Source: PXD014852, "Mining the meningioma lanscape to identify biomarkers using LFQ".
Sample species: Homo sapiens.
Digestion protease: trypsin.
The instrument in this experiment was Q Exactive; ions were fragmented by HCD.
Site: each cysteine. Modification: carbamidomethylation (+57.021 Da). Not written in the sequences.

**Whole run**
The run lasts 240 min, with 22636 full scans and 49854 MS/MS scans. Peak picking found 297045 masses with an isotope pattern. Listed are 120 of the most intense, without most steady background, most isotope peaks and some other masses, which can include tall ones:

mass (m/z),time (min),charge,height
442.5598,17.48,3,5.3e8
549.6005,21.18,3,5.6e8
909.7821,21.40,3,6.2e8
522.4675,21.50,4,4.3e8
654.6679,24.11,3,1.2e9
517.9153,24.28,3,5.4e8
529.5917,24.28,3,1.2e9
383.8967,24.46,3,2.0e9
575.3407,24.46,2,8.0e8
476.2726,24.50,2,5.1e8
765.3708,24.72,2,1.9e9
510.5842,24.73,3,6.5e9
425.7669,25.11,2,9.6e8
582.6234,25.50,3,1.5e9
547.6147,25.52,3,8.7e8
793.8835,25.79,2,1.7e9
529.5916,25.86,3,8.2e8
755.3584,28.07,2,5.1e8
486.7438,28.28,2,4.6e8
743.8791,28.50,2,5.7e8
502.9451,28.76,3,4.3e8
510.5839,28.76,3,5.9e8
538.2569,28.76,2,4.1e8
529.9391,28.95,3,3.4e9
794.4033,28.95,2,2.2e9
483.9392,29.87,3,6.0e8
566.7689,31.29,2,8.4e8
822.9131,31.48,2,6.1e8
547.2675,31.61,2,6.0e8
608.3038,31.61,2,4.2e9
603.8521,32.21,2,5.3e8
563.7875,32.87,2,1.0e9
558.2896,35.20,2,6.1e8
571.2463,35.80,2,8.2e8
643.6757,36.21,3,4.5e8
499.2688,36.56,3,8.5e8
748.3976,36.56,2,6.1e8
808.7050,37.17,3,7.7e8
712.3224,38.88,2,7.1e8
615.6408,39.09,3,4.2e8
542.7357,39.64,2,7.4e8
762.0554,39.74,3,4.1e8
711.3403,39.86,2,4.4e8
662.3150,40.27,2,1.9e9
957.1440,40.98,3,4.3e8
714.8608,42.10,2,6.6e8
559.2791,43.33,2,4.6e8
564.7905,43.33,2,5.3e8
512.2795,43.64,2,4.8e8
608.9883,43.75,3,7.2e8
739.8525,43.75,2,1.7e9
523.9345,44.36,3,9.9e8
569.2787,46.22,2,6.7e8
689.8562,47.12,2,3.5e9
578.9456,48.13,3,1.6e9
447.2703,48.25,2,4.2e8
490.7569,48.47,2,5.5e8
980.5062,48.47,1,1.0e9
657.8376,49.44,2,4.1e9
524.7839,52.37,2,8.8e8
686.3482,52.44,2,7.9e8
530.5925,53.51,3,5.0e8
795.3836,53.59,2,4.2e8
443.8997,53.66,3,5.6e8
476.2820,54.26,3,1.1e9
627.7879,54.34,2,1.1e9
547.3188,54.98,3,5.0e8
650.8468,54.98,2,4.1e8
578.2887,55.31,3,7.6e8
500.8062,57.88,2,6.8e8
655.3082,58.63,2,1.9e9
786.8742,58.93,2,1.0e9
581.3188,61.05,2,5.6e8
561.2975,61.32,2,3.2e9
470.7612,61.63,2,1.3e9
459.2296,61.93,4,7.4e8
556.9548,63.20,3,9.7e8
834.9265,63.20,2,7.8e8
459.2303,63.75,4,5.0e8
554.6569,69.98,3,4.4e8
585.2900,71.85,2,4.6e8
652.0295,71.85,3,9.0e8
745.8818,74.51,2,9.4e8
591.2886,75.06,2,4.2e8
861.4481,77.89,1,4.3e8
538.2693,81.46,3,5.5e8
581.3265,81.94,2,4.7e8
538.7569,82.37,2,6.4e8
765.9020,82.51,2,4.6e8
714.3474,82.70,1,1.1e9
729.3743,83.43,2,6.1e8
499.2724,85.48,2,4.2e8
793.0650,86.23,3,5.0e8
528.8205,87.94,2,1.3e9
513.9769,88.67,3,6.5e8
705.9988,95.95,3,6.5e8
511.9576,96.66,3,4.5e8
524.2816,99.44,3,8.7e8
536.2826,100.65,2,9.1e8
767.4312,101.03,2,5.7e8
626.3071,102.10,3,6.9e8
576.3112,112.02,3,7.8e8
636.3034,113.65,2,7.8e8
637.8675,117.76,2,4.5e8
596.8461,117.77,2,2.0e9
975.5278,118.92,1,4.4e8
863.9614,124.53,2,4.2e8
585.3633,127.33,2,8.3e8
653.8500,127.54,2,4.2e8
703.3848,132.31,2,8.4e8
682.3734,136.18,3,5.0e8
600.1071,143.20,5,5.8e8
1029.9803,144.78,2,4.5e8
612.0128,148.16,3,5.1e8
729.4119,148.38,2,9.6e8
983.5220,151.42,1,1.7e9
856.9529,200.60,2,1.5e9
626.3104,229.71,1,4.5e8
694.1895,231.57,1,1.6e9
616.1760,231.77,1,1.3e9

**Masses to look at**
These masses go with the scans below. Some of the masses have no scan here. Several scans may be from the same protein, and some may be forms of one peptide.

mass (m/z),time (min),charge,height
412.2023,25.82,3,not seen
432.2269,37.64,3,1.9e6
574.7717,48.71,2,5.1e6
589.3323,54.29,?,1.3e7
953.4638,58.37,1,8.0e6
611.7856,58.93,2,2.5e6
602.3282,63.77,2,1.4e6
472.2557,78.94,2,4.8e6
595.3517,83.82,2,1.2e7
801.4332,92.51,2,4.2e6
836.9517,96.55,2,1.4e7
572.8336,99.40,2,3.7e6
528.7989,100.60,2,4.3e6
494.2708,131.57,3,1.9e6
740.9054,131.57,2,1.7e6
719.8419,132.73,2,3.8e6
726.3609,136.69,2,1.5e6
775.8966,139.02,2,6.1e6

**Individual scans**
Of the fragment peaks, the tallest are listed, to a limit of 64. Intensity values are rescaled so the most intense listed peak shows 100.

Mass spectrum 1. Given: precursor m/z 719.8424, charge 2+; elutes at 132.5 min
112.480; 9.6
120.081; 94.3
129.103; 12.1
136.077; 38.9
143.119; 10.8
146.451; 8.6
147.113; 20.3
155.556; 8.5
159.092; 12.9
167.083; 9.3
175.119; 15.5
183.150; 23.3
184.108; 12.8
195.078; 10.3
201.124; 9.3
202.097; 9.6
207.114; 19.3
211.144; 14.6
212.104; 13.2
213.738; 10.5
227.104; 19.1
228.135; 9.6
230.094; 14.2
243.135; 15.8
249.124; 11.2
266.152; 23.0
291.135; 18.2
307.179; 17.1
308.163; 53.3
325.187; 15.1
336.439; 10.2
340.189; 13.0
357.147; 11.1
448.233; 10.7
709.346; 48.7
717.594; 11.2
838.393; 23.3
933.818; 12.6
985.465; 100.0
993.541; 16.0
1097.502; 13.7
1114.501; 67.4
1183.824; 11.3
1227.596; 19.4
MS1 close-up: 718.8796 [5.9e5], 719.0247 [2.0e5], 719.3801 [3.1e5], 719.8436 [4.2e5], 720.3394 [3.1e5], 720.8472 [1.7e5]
Ranking:
* NPLEFENFSWR, 0.99
From: Laminin subunit alpha-5 (LAMA5, O15230)
Peaks accounted for: 985.465 = y7+ | 120.081 = imm. F | 1114.501 = y8+ | 308.163 = b3-NH3+ | 709.346 = y5+ | 838.393 = y6+ | 183.150 = int(PL-CO) | 1227.596 = y9+ | 307.179 = b3-H2O+ | 243.135 = int(LE) | 175.119 = y1+ | 325.187 = b3+ | 211.144 = int(PL) | 212.104 = b2+ | 340.189 = int(PLE) | 159.092 = imm. W | 184.108 = a2+ | 448.233 = y3+ | 195.078 = b2-NH3+

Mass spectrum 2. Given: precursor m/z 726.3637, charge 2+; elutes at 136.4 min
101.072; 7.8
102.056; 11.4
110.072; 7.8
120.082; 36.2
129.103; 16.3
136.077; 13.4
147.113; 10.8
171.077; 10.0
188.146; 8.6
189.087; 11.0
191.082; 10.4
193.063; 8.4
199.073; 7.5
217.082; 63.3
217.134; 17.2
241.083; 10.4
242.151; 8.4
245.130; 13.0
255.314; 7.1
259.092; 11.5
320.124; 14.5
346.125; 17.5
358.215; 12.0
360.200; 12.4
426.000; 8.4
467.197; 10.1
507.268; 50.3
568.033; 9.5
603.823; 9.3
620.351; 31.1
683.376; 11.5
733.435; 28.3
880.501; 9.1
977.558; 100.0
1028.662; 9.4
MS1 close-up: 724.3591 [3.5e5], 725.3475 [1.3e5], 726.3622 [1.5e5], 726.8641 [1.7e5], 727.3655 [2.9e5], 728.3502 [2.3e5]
Ranking:
* TDEEPFLIFANR, 0.99
From: Prolow-density lipoprotein receptor-related protein 1 (LRP1, Q07954)
Peaks accounted for: 977.558 = y8+ | 217.082 = b2+ | 507.268 = y4+ | 120.082 = imm. F | 620.351 = y5+ | 733.435 = y6+ | 346.125 = b3+ | 217.134 = int(PF-CO) | 245.130 = int(PF) | 360.200 = y3+ | 358.215 = int(PFL) | 259.092 = int(EE) | 102.056 = imm. E | 189.087 = a2+ | 241.083 = int(EE-H2O) | 880.501 = y7+ | 199.073 = b2-H2O+

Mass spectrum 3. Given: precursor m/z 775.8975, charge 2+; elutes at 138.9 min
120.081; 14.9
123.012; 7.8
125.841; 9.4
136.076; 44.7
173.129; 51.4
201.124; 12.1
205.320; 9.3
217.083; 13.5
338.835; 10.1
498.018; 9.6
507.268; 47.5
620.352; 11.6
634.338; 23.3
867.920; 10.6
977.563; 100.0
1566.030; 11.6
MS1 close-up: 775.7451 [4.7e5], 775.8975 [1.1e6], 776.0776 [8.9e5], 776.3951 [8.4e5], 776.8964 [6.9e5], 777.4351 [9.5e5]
Compared with scan 2, the neutral mass is about 99.07 Da heavier. Shared peaks include scan 2's y4+, y5+ and y8+.
Ranking:
* VTDEEPFLIFANR, 0.90
From: Prolow-density lipoprotein receptor-related protein 1 (LRP1, Q07954)
Peaks accounted for: 977.563 = y8+ | 173.129 = a2+ | 507.268 = y4+ | 120.081 = imm. F | 217.083 = int(TD) | 201.124 = b2+ | 620.352 = y5+

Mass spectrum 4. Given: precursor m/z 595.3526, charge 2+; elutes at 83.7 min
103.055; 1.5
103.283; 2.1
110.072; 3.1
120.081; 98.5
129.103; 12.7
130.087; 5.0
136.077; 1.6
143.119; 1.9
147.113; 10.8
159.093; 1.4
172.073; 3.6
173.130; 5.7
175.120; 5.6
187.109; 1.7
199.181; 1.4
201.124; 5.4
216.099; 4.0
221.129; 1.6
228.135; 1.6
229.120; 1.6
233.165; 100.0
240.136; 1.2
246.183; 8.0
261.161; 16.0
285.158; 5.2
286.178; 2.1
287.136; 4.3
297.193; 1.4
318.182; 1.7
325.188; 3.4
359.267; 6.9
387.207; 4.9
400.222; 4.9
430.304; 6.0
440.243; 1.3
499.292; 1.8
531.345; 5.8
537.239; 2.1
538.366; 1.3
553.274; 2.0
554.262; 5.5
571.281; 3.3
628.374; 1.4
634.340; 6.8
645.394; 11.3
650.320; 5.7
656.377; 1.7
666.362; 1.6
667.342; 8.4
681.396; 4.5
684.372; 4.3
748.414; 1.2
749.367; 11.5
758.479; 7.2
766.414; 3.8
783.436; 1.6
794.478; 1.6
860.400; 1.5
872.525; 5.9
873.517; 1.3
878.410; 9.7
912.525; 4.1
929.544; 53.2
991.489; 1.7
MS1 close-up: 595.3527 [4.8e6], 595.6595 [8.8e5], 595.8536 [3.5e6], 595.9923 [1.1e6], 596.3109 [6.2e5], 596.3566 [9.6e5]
Ranking:
* FIGNLNTALVK, 0.50
* FIGNLNTAIVK, 0.50
Leucine and isoleucine cannot be told apart here.
From: RNA-binding protein Raly (RALY, Q9UKM9) (or a close relative)
Peaks accounted for (first sequence): 233.165 = a2+ | 120.081 = imm. F | 929.544 = y9+ | 261.161 = b2+ | 129.103 = y1-H2O+ | 645.394 = y6+ | 147.113 = y1+ | 246.183 = y2+ | 758.479 = y7+ | 359.267 = y3+ | 430.304 = y4+ | 872.525 = y8+ | 285.158 = int(IGN) | 130.087 = y1-NH3+ | 400.222 = int(LNTA) | 287.136 = int(NTA) | 912.525 = y9-NH3+ | 216.099 = int(NT) | 172.073 = int(GN) | 286.178 = int(TAL) | 318.182 = b3+ | 228.135 = int(NL) | 628.374 = y6-NH3+

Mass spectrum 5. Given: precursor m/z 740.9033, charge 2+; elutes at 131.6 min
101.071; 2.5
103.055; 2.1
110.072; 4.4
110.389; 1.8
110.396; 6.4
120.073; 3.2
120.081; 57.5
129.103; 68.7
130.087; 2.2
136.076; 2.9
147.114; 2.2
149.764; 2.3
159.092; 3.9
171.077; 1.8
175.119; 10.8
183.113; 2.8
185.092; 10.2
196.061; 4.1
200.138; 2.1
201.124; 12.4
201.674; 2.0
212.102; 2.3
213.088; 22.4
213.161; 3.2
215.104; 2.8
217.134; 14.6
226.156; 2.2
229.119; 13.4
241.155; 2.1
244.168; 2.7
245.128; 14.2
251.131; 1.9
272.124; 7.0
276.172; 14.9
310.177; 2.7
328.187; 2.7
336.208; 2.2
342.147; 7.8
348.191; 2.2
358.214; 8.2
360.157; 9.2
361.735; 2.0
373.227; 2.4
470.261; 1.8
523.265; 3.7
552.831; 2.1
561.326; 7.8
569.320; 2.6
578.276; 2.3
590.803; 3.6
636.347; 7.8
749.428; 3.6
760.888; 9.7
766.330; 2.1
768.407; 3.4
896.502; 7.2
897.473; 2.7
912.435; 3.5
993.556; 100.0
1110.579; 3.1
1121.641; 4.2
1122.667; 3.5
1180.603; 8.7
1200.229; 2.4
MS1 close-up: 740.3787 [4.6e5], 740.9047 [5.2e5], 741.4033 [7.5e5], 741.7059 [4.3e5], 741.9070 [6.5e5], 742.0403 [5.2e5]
Ranking:
* DPFKPFIIFSNR, 0.99
From: Prolow-density lipoprotein receptor-related protein 1 (LRP1, Q07954)
Peaks accounted for: 993.556 = y8+ | 120.081 = imm. F | 213.088 = b2+ | 276.172 = int(FK) | 217.134 = int(PF-CO) | 245.128 = int(PF) | 175.119 = y1+ | 185.092 = a2+ | 360.157 = b3+ | 358.214 = int(PFI) | 561.326 = y9++ | 342.147 = b3-H2O+ | 636.347 = y5+ | 896.502 = y7+ | 1121.641 = y9+ | 523.265 = y4+ | 749.428 = y6+ | 373.227 = int(PFK) | 348.191 = int(IFS) | 226.156 = int(KP)

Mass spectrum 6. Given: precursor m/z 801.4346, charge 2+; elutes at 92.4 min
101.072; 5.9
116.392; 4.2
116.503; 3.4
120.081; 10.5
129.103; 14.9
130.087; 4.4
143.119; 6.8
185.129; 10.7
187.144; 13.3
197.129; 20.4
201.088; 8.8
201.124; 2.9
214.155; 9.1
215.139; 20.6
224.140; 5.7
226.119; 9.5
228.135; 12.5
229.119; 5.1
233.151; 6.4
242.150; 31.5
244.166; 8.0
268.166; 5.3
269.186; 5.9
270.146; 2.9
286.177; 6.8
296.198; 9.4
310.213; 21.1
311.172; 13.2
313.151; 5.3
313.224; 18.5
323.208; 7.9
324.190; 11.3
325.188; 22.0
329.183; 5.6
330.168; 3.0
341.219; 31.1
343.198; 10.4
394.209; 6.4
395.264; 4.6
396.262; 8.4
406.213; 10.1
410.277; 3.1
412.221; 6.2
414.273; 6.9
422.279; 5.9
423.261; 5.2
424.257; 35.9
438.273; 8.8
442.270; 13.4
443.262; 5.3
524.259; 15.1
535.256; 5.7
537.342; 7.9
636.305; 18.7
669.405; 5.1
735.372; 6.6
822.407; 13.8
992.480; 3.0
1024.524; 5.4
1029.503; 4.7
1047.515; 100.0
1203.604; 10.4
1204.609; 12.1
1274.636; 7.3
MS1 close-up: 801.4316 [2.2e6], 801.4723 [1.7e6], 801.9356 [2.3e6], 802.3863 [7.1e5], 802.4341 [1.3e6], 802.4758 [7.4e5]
Ranking:
* ITIAGVPQSVTECVK, 0.99
From: Poly(rC)-binding protein 1 (PCBP1, Q15365)
Peaks accounted for: 1047.515 = y9+ | 242.150 = int(IAG) | 341.219 = int(IAGV) | 325.188 = int(VPQ) | 310.213 = b3-H2O+ | 215.139 = b2+ | 197.129 = b2-H2O+ | 636.305 = y5+ | 524.259 = y9++ | 129.103 = y1-H2O+ | 822.407 = y7+ | 187.144 = a2+ | 228.135 = int(AGV) | 1204.609 = y11+ isotope | 1203.604 = y11+ | 343.198 = int(TIAG) | 406.213 = y3+ | 438.273 = b5-H2O+ | 537.342 = b6-H2O+ | 1274.636 = y12+ | 286.177 = int(TIA) | 735.372 = y6+ | 412.221 = int(VPQS) | 101.072 = imm. Q | 535.256 = y4+ | 268.166 = int(TIA-H2O) | 313.151 = int(PQS) | 1029.503 = y9-H2O+ | 130.087 = y1-NH3+ | 330.168 = int(VTE)

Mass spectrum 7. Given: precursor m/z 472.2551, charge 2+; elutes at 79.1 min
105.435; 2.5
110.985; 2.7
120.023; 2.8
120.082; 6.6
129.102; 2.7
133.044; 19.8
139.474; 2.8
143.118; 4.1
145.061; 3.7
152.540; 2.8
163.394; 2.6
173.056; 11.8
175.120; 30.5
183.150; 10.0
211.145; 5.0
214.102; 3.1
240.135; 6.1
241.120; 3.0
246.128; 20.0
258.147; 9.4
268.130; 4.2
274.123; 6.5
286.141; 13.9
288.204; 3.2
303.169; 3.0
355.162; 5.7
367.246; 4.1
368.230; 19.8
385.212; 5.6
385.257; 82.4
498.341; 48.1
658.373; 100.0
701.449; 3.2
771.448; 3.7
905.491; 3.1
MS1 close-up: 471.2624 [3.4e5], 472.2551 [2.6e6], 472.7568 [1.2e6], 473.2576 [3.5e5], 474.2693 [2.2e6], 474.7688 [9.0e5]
Ranking:
* DGLCIPLR, 0.99
From: Prolow-density lipoprotein receptor-related protein 1 (LRP1, Q07954)
Peaks accounted for: 658.373 = y5+ | 385.257 = y3+ | 498.341 = y4+ | 175.120 = y1+ | 246.128 = int(LC-CO) | 133.044 = imm. C(cam) | 368.230 = y3-NH3+ | 286.141 = b3+ | 173.056 = b2+ | 183.150 = int(IP-CO) | 258.147 = a3+ | 274.123 = int(LC) | 211.145 = int(IP) | 268.130 = b3-H2O+ | 367.246 = y3-H2O+ | 145.061 = a2+ | 288.204 = y2+

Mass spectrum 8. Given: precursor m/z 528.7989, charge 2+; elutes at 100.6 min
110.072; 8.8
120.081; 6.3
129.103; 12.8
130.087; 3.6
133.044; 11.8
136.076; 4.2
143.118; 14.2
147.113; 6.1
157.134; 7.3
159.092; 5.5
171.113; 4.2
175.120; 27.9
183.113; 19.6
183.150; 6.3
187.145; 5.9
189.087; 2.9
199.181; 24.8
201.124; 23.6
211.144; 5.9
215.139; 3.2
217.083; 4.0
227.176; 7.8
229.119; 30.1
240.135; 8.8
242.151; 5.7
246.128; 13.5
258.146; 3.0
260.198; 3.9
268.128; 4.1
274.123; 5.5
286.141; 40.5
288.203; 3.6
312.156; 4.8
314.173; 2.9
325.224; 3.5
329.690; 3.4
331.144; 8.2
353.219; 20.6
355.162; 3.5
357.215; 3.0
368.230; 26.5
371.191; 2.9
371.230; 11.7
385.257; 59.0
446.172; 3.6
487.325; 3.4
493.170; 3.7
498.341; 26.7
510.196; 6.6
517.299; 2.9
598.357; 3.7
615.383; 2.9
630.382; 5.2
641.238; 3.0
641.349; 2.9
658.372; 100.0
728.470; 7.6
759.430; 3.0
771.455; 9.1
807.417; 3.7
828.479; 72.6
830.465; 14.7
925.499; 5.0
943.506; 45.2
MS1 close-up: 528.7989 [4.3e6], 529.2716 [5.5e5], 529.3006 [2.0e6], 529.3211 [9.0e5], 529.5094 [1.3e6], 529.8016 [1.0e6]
Compared with scan 7, this peptide measures about 113.09 Da heavier. Recurring here: scan 7's y1+, y2+, y3+, y4+ and y5+. Moved by the same mass: that scan's b2+ to 286.141 (b3+ here).
Ranking:
* LDGLCIPLR, 0.99
From: Prolow-density lipoprotein receptor-related protein 1 (LRP1, Q07954)
Peaks accounted for: 658.372 = y5+ | 828.479 = y7+ | 385.257 = y3+ | 943.506 = y8+ | 286.141 = b3+ | 229.119 = b2+ | 175.120 = y1+ | 498.341 = y4+ | 368.230 = y3-NH3+ | 201.124 = a2+ | 143.118 = int(GL-CO) | 246.128 = int(LC-CO) | 133.044 = imm. C(cam) | 771.455 = y6+ | 331.144 = int(GLC) | 183.150 = int(IP-CO) | 211.144 = int(IP) | 274.123 = int(LC) | 925.499 = y8-H2O+ | 171.113 = int(GL) | 268.128 = b3-H2O+ | 288.203 = y2+ | 446.172 = int(DGLC) | 329.690 = y5++ | 258.146 = a3+ | 641.349 = y5-NH3+

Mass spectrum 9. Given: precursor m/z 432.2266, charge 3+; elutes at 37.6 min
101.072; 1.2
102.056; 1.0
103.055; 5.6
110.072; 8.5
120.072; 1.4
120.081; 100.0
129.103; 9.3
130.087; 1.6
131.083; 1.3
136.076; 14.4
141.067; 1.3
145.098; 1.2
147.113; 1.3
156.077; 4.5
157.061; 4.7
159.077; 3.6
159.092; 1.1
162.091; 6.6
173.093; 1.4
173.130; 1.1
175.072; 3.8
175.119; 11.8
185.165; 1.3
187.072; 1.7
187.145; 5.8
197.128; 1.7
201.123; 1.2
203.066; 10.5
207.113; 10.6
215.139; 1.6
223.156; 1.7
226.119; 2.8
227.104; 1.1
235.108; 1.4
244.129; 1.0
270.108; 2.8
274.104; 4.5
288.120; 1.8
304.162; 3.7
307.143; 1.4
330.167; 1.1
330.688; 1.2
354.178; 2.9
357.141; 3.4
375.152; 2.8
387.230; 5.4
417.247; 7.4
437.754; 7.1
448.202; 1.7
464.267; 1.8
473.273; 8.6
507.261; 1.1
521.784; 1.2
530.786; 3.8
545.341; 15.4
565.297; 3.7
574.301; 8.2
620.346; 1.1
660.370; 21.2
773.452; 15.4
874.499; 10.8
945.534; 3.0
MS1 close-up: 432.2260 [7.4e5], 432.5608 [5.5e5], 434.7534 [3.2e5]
Ranking:
* FSDATLDKIER, 0.99
From: Prolow-density lipoprotein receptor-related protein 1 (LRP1, Q07954)
Peaks accounted for: 120.081 = imm. F | 660.370 = y5+ | 773.452 = y6+ | 545.341 = y4+ | 175.119 = y1+ | 874.499 = y7+ | 207.113 = a2+ | 203.066 = int(SD) | 473.273 = y8++ | 574.301 = y10++ | 417.247 = y3+ | 437.754 = y7++ | 187.145 = int(TL-CO) | 387.230 = y6++ | 274.104 = int(SDA) | 530.786 = y9++ | 175.072 = int(SD-CO) | 304.162 = y2+ | 565.297 = y10-H2O++ | 159.077 = int(DA-CO) | 945.534 = y8+ | 375.152 = int(SDAT) | 270.108 = int(DAT-H2O) | 288.120 = int(DAT) | 464.267 = y8-H2O++ | 187.072 = int(DA) | 197.128 = int(TL-H2O) | 215.139 = int(TL) | 173.093 = int(AT) | 235.108 = b2+ | 145.098 = int(AT-CO) | 330.688 = y5++ | 521.784 = y9-H2O++ | 330.167 = int(TLD) | 244.129 = int(DK) | 102.056 = imm. E

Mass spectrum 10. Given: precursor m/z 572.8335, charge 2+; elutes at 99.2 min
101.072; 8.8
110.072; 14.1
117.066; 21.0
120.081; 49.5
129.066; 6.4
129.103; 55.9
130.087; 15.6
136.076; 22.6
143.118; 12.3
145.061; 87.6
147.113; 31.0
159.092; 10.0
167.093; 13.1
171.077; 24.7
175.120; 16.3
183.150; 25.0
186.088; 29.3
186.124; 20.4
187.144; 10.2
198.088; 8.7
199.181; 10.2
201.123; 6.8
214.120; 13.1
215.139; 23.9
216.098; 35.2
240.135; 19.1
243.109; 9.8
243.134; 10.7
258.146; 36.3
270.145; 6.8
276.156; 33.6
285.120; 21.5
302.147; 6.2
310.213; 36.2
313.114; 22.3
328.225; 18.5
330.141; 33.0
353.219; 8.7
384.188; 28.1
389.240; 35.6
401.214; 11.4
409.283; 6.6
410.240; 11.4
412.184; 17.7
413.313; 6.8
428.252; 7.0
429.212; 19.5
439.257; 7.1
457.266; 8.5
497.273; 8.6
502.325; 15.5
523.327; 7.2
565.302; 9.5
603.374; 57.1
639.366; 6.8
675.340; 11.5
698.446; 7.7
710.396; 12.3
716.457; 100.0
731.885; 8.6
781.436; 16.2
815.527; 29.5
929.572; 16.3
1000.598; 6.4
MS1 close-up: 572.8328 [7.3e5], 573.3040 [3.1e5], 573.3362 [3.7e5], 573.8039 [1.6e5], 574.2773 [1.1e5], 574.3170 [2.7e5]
Ranking:
* SGANVLTLIEK, 0.99
From: Prolow-density lipoprotein receptor-related protein 1 (LRP1, Q07954)
Peaks accounted for: 716.457 = y6+ | 145.061 = b2+ | 603.374 = y5+ | 129.103 = y1-H2O+ | 258.146 = y2-H2O+ | 310.213 = int(LTL-H2O) | 389.240 = y3+ | 216.098 = b3+ | 276.156 = y2+ | 330.141 = b4+ | 147.113 = y1+ | 815.527 = y7+ | 186.088 = int(AN) | 215.139 = int(LT) | 313.114 = b4-NH3+ | 117.066 = a2+ | 186.124 = int(NV-CO) | 429.212 = b5+ | 328.225 = int(LTL) | 412.184 = b5-NH3+ | 929.572 = y8+ | 130.087 = y1-NH3+ | 502.325 = y4+ | 214.120 = int(NV) | 401.214 = a5+ | 243.134 = int(IE) | 187.144 = int(LT-CO) | 243.109 = int(GAN) | 101.072 = int(GA-CO) | 198.088 = b3-H2O+ | 457.266 = int(TLIE) | 698.446 = y6-H2O+ | 428.252 = int(NVLT) | 129.066 = int(GA) | 1000.598 = y9+ | 302.147 = a4+

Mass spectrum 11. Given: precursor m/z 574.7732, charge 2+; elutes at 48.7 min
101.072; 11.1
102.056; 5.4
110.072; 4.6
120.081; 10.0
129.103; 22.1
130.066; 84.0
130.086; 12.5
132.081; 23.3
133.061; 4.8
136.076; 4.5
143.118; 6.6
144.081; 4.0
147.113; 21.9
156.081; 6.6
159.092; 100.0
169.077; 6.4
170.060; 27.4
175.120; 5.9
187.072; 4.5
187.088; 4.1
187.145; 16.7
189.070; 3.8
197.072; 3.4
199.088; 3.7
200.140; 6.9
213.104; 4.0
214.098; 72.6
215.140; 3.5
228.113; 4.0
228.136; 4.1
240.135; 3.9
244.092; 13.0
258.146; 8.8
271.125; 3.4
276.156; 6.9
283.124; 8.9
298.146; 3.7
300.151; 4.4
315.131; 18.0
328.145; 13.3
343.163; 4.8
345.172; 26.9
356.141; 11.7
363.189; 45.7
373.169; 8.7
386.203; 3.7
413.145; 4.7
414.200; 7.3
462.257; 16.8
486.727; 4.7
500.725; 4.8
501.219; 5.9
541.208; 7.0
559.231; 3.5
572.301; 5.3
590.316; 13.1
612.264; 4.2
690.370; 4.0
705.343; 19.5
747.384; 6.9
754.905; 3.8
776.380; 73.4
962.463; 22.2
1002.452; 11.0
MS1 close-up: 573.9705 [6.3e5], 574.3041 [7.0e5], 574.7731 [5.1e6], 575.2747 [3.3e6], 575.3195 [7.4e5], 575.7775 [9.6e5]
Ranking:
* WWADQVSEK, 0.99
From: Prolow-density lipoprotein receptor-related protein 1 (LRP1, Q07954)
Peaks accounted for: 159.092 = imm. W | 776.380 = y7+ | 363.189 = y3+ | 345.172 = a2+ | 962.463 = y8+ | 129.103 = y1-H2O+ | 147.113 = y1+ | 705.343 = y6+ | 315.131 = int(ADQ) | 462.257 = y4+ | 590.316 = y5+ | 244.092 = int(DQ) | 130.086 = y1-NH3+ | 101.072 = imm. Q | 258.146 = y2-H2O+ | 373.169 = b2+ | 414.200 = int(ADQV) | 200.140 = int(QV-CO) | 276.156 = y2+ | 102.056 = imm. E | 572.301 = y5-H2O+ | 343.163 = int(DQV) | 187.072 = int(AD) | 228.136 = int(QV) | 559.231 = b4+

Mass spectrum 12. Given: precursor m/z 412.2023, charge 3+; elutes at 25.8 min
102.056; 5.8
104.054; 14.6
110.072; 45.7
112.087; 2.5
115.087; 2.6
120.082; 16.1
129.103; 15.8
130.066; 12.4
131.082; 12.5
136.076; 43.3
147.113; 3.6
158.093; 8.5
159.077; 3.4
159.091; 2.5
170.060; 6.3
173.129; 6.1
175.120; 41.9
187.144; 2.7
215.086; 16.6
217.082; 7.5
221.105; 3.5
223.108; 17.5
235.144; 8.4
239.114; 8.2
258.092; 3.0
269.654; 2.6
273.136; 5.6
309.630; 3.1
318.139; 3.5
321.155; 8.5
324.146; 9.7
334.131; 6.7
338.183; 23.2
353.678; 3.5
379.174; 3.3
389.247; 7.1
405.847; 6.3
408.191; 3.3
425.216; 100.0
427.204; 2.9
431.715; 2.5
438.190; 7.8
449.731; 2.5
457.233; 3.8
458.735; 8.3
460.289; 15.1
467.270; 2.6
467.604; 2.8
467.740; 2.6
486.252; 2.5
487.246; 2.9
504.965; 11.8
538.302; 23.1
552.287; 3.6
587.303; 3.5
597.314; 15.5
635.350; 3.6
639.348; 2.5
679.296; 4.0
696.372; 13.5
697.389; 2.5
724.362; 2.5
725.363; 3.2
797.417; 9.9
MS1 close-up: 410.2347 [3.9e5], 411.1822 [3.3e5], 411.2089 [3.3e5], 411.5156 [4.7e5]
Ranking:
* NWHTGTISYR, 0.99
From: Prolow-density lipoprotein receptor-related protein 1 (LRP1, Q07954)
Peaks accounted for: 425.216 = y3+ | 110.072 = imm. H | 136.076 = imm. Y | 175.120 = y1+ | 338.183 = y2+ | 538.302 = y4+ | 696.372 = y6+ | 131.082 = int(TG-CO) | 797.417 = y7+ | 324.146 = int(WH) | 158.093 = y1-NH3+ | 321.155 = y2-NH3+ | 458.735 = y8-H2O++ | 239.114 = int(HT) | 438.190 = b3+ | 273.136 = a2+ | 679.296 = b6-H2O+ | 221.105 = int(HT-H2O) | 159.077 = int(TG) | 408.191 = y3-NH3+ | 467.740 = y8++ | 269.654 = y4++ | 639.348 = y5+ | 159.091 = imm. W | 112.087 = imm. R-NH3

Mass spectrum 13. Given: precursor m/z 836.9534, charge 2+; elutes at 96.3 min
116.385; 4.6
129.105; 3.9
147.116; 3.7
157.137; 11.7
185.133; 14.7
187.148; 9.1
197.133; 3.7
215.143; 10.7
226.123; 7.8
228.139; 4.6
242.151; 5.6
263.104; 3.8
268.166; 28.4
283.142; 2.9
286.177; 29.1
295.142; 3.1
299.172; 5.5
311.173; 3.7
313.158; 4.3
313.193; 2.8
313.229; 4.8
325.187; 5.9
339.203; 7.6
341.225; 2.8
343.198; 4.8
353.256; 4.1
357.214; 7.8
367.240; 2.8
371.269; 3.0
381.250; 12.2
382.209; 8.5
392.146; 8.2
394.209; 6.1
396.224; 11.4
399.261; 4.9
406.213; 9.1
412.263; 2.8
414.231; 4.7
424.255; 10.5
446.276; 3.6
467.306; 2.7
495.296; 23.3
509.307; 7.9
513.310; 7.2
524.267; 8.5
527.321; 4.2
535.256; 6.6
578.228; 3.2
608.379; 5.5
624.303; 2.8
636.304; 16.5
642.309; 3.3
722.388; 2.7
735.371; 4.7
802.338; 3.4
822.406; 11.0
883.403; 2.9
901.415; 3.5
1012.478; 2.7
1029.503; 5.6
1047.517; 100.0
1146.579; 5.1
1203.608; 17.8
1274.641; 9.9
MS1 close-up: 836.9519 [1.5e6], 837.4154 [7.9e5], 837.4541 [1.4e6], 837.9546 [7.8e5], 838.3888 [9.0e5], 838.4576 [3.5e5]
Relative to scan 6, this peptide measures about 71.04 Da heavier. Shared peaks include scan 6's y4+, y5+, y6+, y7+, y9+, y9++, y11+ and y12+. Moved by the same mass: that scan's b2+ to 286.177 (b3+ here).
Ranking:
* AITIAGVPQSVTECVK, 0.99
From: Poly(rC)-binding protein 1 (PCBP1, Q15365)
Peaks accounted for: 1047.517 = y9+ | 286.177 = b3+ | 268.166 = b3-H2O+ | 1203.608 = y11+ | 636.304 = y5+ | 381.250 = b4-H2O+ | 822.406 = y7+ | 1274.641 = y12+ | 406.213 = y3+ | 382.209 = int(GVPQ) | 524.267 = y9++ | 509.307 = b6-H2O+ | 535.256 = y4+ | 325.187 = int(VPQ) | 1029.503 = y9-H2O+ | 242.151 = int(IAG) | 608.379 = b7-H2O+ | 1146.579 = y10+ | 399.261 = b4+ | 343.198 = int(TIAG) | 735.371 = y6+ | 527.321 = b6+ | 642.309 = int(PQSVTE) | 371.269 = a4+

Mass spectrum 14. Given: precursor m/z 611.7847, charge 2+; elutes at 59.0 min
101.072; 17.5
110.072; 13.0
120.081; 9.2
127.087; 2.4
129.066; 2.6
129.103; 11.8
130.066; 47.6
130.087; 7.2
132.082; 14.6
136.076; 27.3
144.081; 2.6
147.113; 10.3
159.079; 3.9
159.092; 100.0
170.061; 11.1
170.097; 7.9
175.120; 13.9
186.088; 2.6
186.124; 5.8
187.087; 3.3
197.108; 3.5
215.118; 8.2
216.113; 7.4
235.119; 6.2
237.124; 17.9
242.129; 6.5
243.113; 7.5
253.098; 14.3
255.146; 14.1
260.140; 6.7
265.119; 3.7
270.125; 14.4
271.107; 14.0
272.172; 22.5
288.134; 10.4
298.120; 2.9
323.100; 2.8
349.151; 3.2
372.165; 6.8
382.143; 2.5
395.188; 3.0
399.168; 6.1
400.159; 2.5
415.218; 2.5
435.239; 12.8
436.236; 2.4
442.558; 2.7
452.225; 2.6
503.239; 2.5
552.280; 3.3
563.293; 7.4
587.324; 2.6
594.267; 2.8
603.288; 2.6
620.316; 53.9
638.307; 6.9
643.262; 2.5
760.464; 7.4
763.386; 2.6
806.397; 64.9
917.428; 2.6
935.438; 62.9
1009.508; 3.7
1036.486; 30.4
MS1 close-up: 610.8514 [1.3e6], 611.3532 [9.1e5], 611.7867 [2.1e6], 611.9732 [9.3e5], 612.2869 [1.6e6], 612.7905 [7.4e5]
Ranking:
* WTEWGQYPR, 0.99
From: Prolow-density lipoprotein receptor-related protein 1 (LRP1, Q07954)
Peaks accounted for: 159.092 = imm. W | 806.397 = y6+ | 935.438 = y7+ | 620.316 = y5+ | 1036.486 = y8+ | 136.076 = imm. Y | 272.172 = y2+ | 101.072 = imm. Q | 270.125 = b2-H2O+ | 255.146 = y2-NH3+ | 175.120 = y1+ | 435.239 = y3+ | 288.134 = b2+ | 563.293 = y4+ | 372.165 = int(WGQ) | 260.140 = a2+ | 399.168 = b3-H2O+ | 349.151 = int(GQY) | 395.188 = y6-NH3++ | 186.088 = int(GQ) | 917.428 = y7-H2O+ | 603.288 = y5-NH3+

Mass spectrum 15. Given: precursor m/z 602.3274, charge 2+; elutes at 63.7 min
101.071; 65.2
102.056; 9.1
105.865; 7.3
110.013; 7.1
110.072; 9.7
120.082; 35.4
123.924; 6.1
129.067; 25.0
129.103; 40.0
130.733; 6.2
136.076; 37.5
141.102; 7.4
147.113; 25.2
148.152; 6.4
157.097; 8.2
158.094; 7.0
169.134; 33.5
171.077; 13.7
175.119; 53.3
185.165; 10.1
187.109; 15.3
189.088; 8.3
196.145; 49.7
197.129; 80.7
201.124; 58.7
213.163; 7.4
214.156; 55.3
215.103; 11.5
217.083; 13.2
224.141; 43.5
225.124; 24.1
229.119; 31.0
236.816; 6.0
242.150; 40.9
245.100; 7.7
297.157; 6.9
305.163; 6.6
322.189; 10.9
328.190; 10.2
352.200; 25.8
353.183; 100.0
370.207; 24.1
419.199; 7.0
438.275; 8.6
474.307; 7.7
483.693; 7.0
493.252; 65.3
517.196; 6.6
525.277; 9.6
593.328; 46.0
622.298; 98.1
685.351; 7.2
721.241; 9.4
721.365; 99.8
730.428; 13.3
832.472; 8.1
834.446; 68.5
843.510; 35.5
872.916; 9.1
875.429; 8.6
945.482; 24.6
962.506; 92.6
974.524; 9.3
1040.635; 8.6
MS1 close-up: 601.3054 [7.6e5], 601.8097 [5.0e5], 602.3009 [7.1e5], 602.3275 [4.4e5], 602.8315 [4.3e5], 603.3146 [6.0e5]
Ranking:
* QLQLVEGNFR, 0.99
From: Laminin subunit alpha-5 (LAMA5, O15230)
Peaks accounted for: 353.183 = b3-NH3+ | 721.365 = y6+ | 622.298 = y5+ | 962.506 = y8+ | 834.446 = y7+ | 493.252 = y4+ | 101.071 = a1+ | 201.124 = int(VE-CO) | 214.156 = a2+ | 175.119 = y1+ | 593.328 = precursor-H2O++ | 224.141 = b2-H2O+ | 242.150 = b2+ | 120.082 = imm. F | 229.119 = int(VE) | 352.200 = b3-H2O+ | 945.482 = y8-NH3+ | 225.124 = b2-NH3+ | 370.207 = b3+ | 322.189 = y2+ | 102.056 = imm. E | 158.094 = y1-NH3+ | 305.163 = y2-NH3+

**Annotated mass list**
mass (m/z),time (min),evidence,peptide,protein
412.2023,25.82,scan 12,NWHTGTISYR,LRP1
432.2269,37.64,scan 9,FSDATLDKIER,LRP1
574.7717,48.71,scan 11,WWADQVSEK,LRP1
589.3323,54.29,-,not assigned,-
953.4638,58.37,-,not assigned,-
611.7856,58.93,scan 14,WTEWGQYPR,LRP1
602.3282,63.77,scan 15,QLQLVEGNFR,LAMA5
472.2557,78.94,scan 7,DGLCIPLR,LRP1
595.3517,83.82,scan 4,FIGNLNTALVK (I or L uncertain),RALY (or a close relative)
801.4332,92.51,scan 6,ITIAGVPQSVTECVK,PCBP1
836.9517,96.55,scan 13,AITIAGVPQSVTECVK,PCBP1
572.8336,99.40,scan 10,SGANVLTLIEK,LRP1
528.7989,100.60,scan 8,LDGLCIPLR,LRP1
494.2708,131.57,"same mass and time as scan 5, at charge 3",DPFKPFIIFSNR,LRP1
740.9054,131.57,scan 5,DPFKPFIIFSNR,LRP1
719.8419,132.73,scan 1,NPLEFENFSWR,LAMA5
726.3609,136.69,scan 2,TDEEPFLIFANR,LRP1
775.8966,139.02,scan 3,VTDEEPFLIFANR,LRP1

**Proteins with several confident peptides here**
- Scans 1 and 15: 2 peptides of Laminin subunit alpha-5 (LAMA5, O15230). These scans cover residues 894-904 and 1761-1770 of its 3695 residues.
- Scans 2, 3, 5, 7, 8, 9, 10, 11, 12 and 14: 10 peptides of Prolow-density lipoprotein receptor-related protein 1 (LRP1, Q07954). These scans cover residues 1071-1079, 1265-1276, 1800-1808, 2024-2032, 2364-2374, 2393-2403, 3024-3036 and 3918-3927 of its 4544 residues.
- Scans 6 and 13: 2 peptides of Poly(rC)-binding protein 1 (PCBP1, Q15365). These scans cover residues 145-160 of its 356 residues.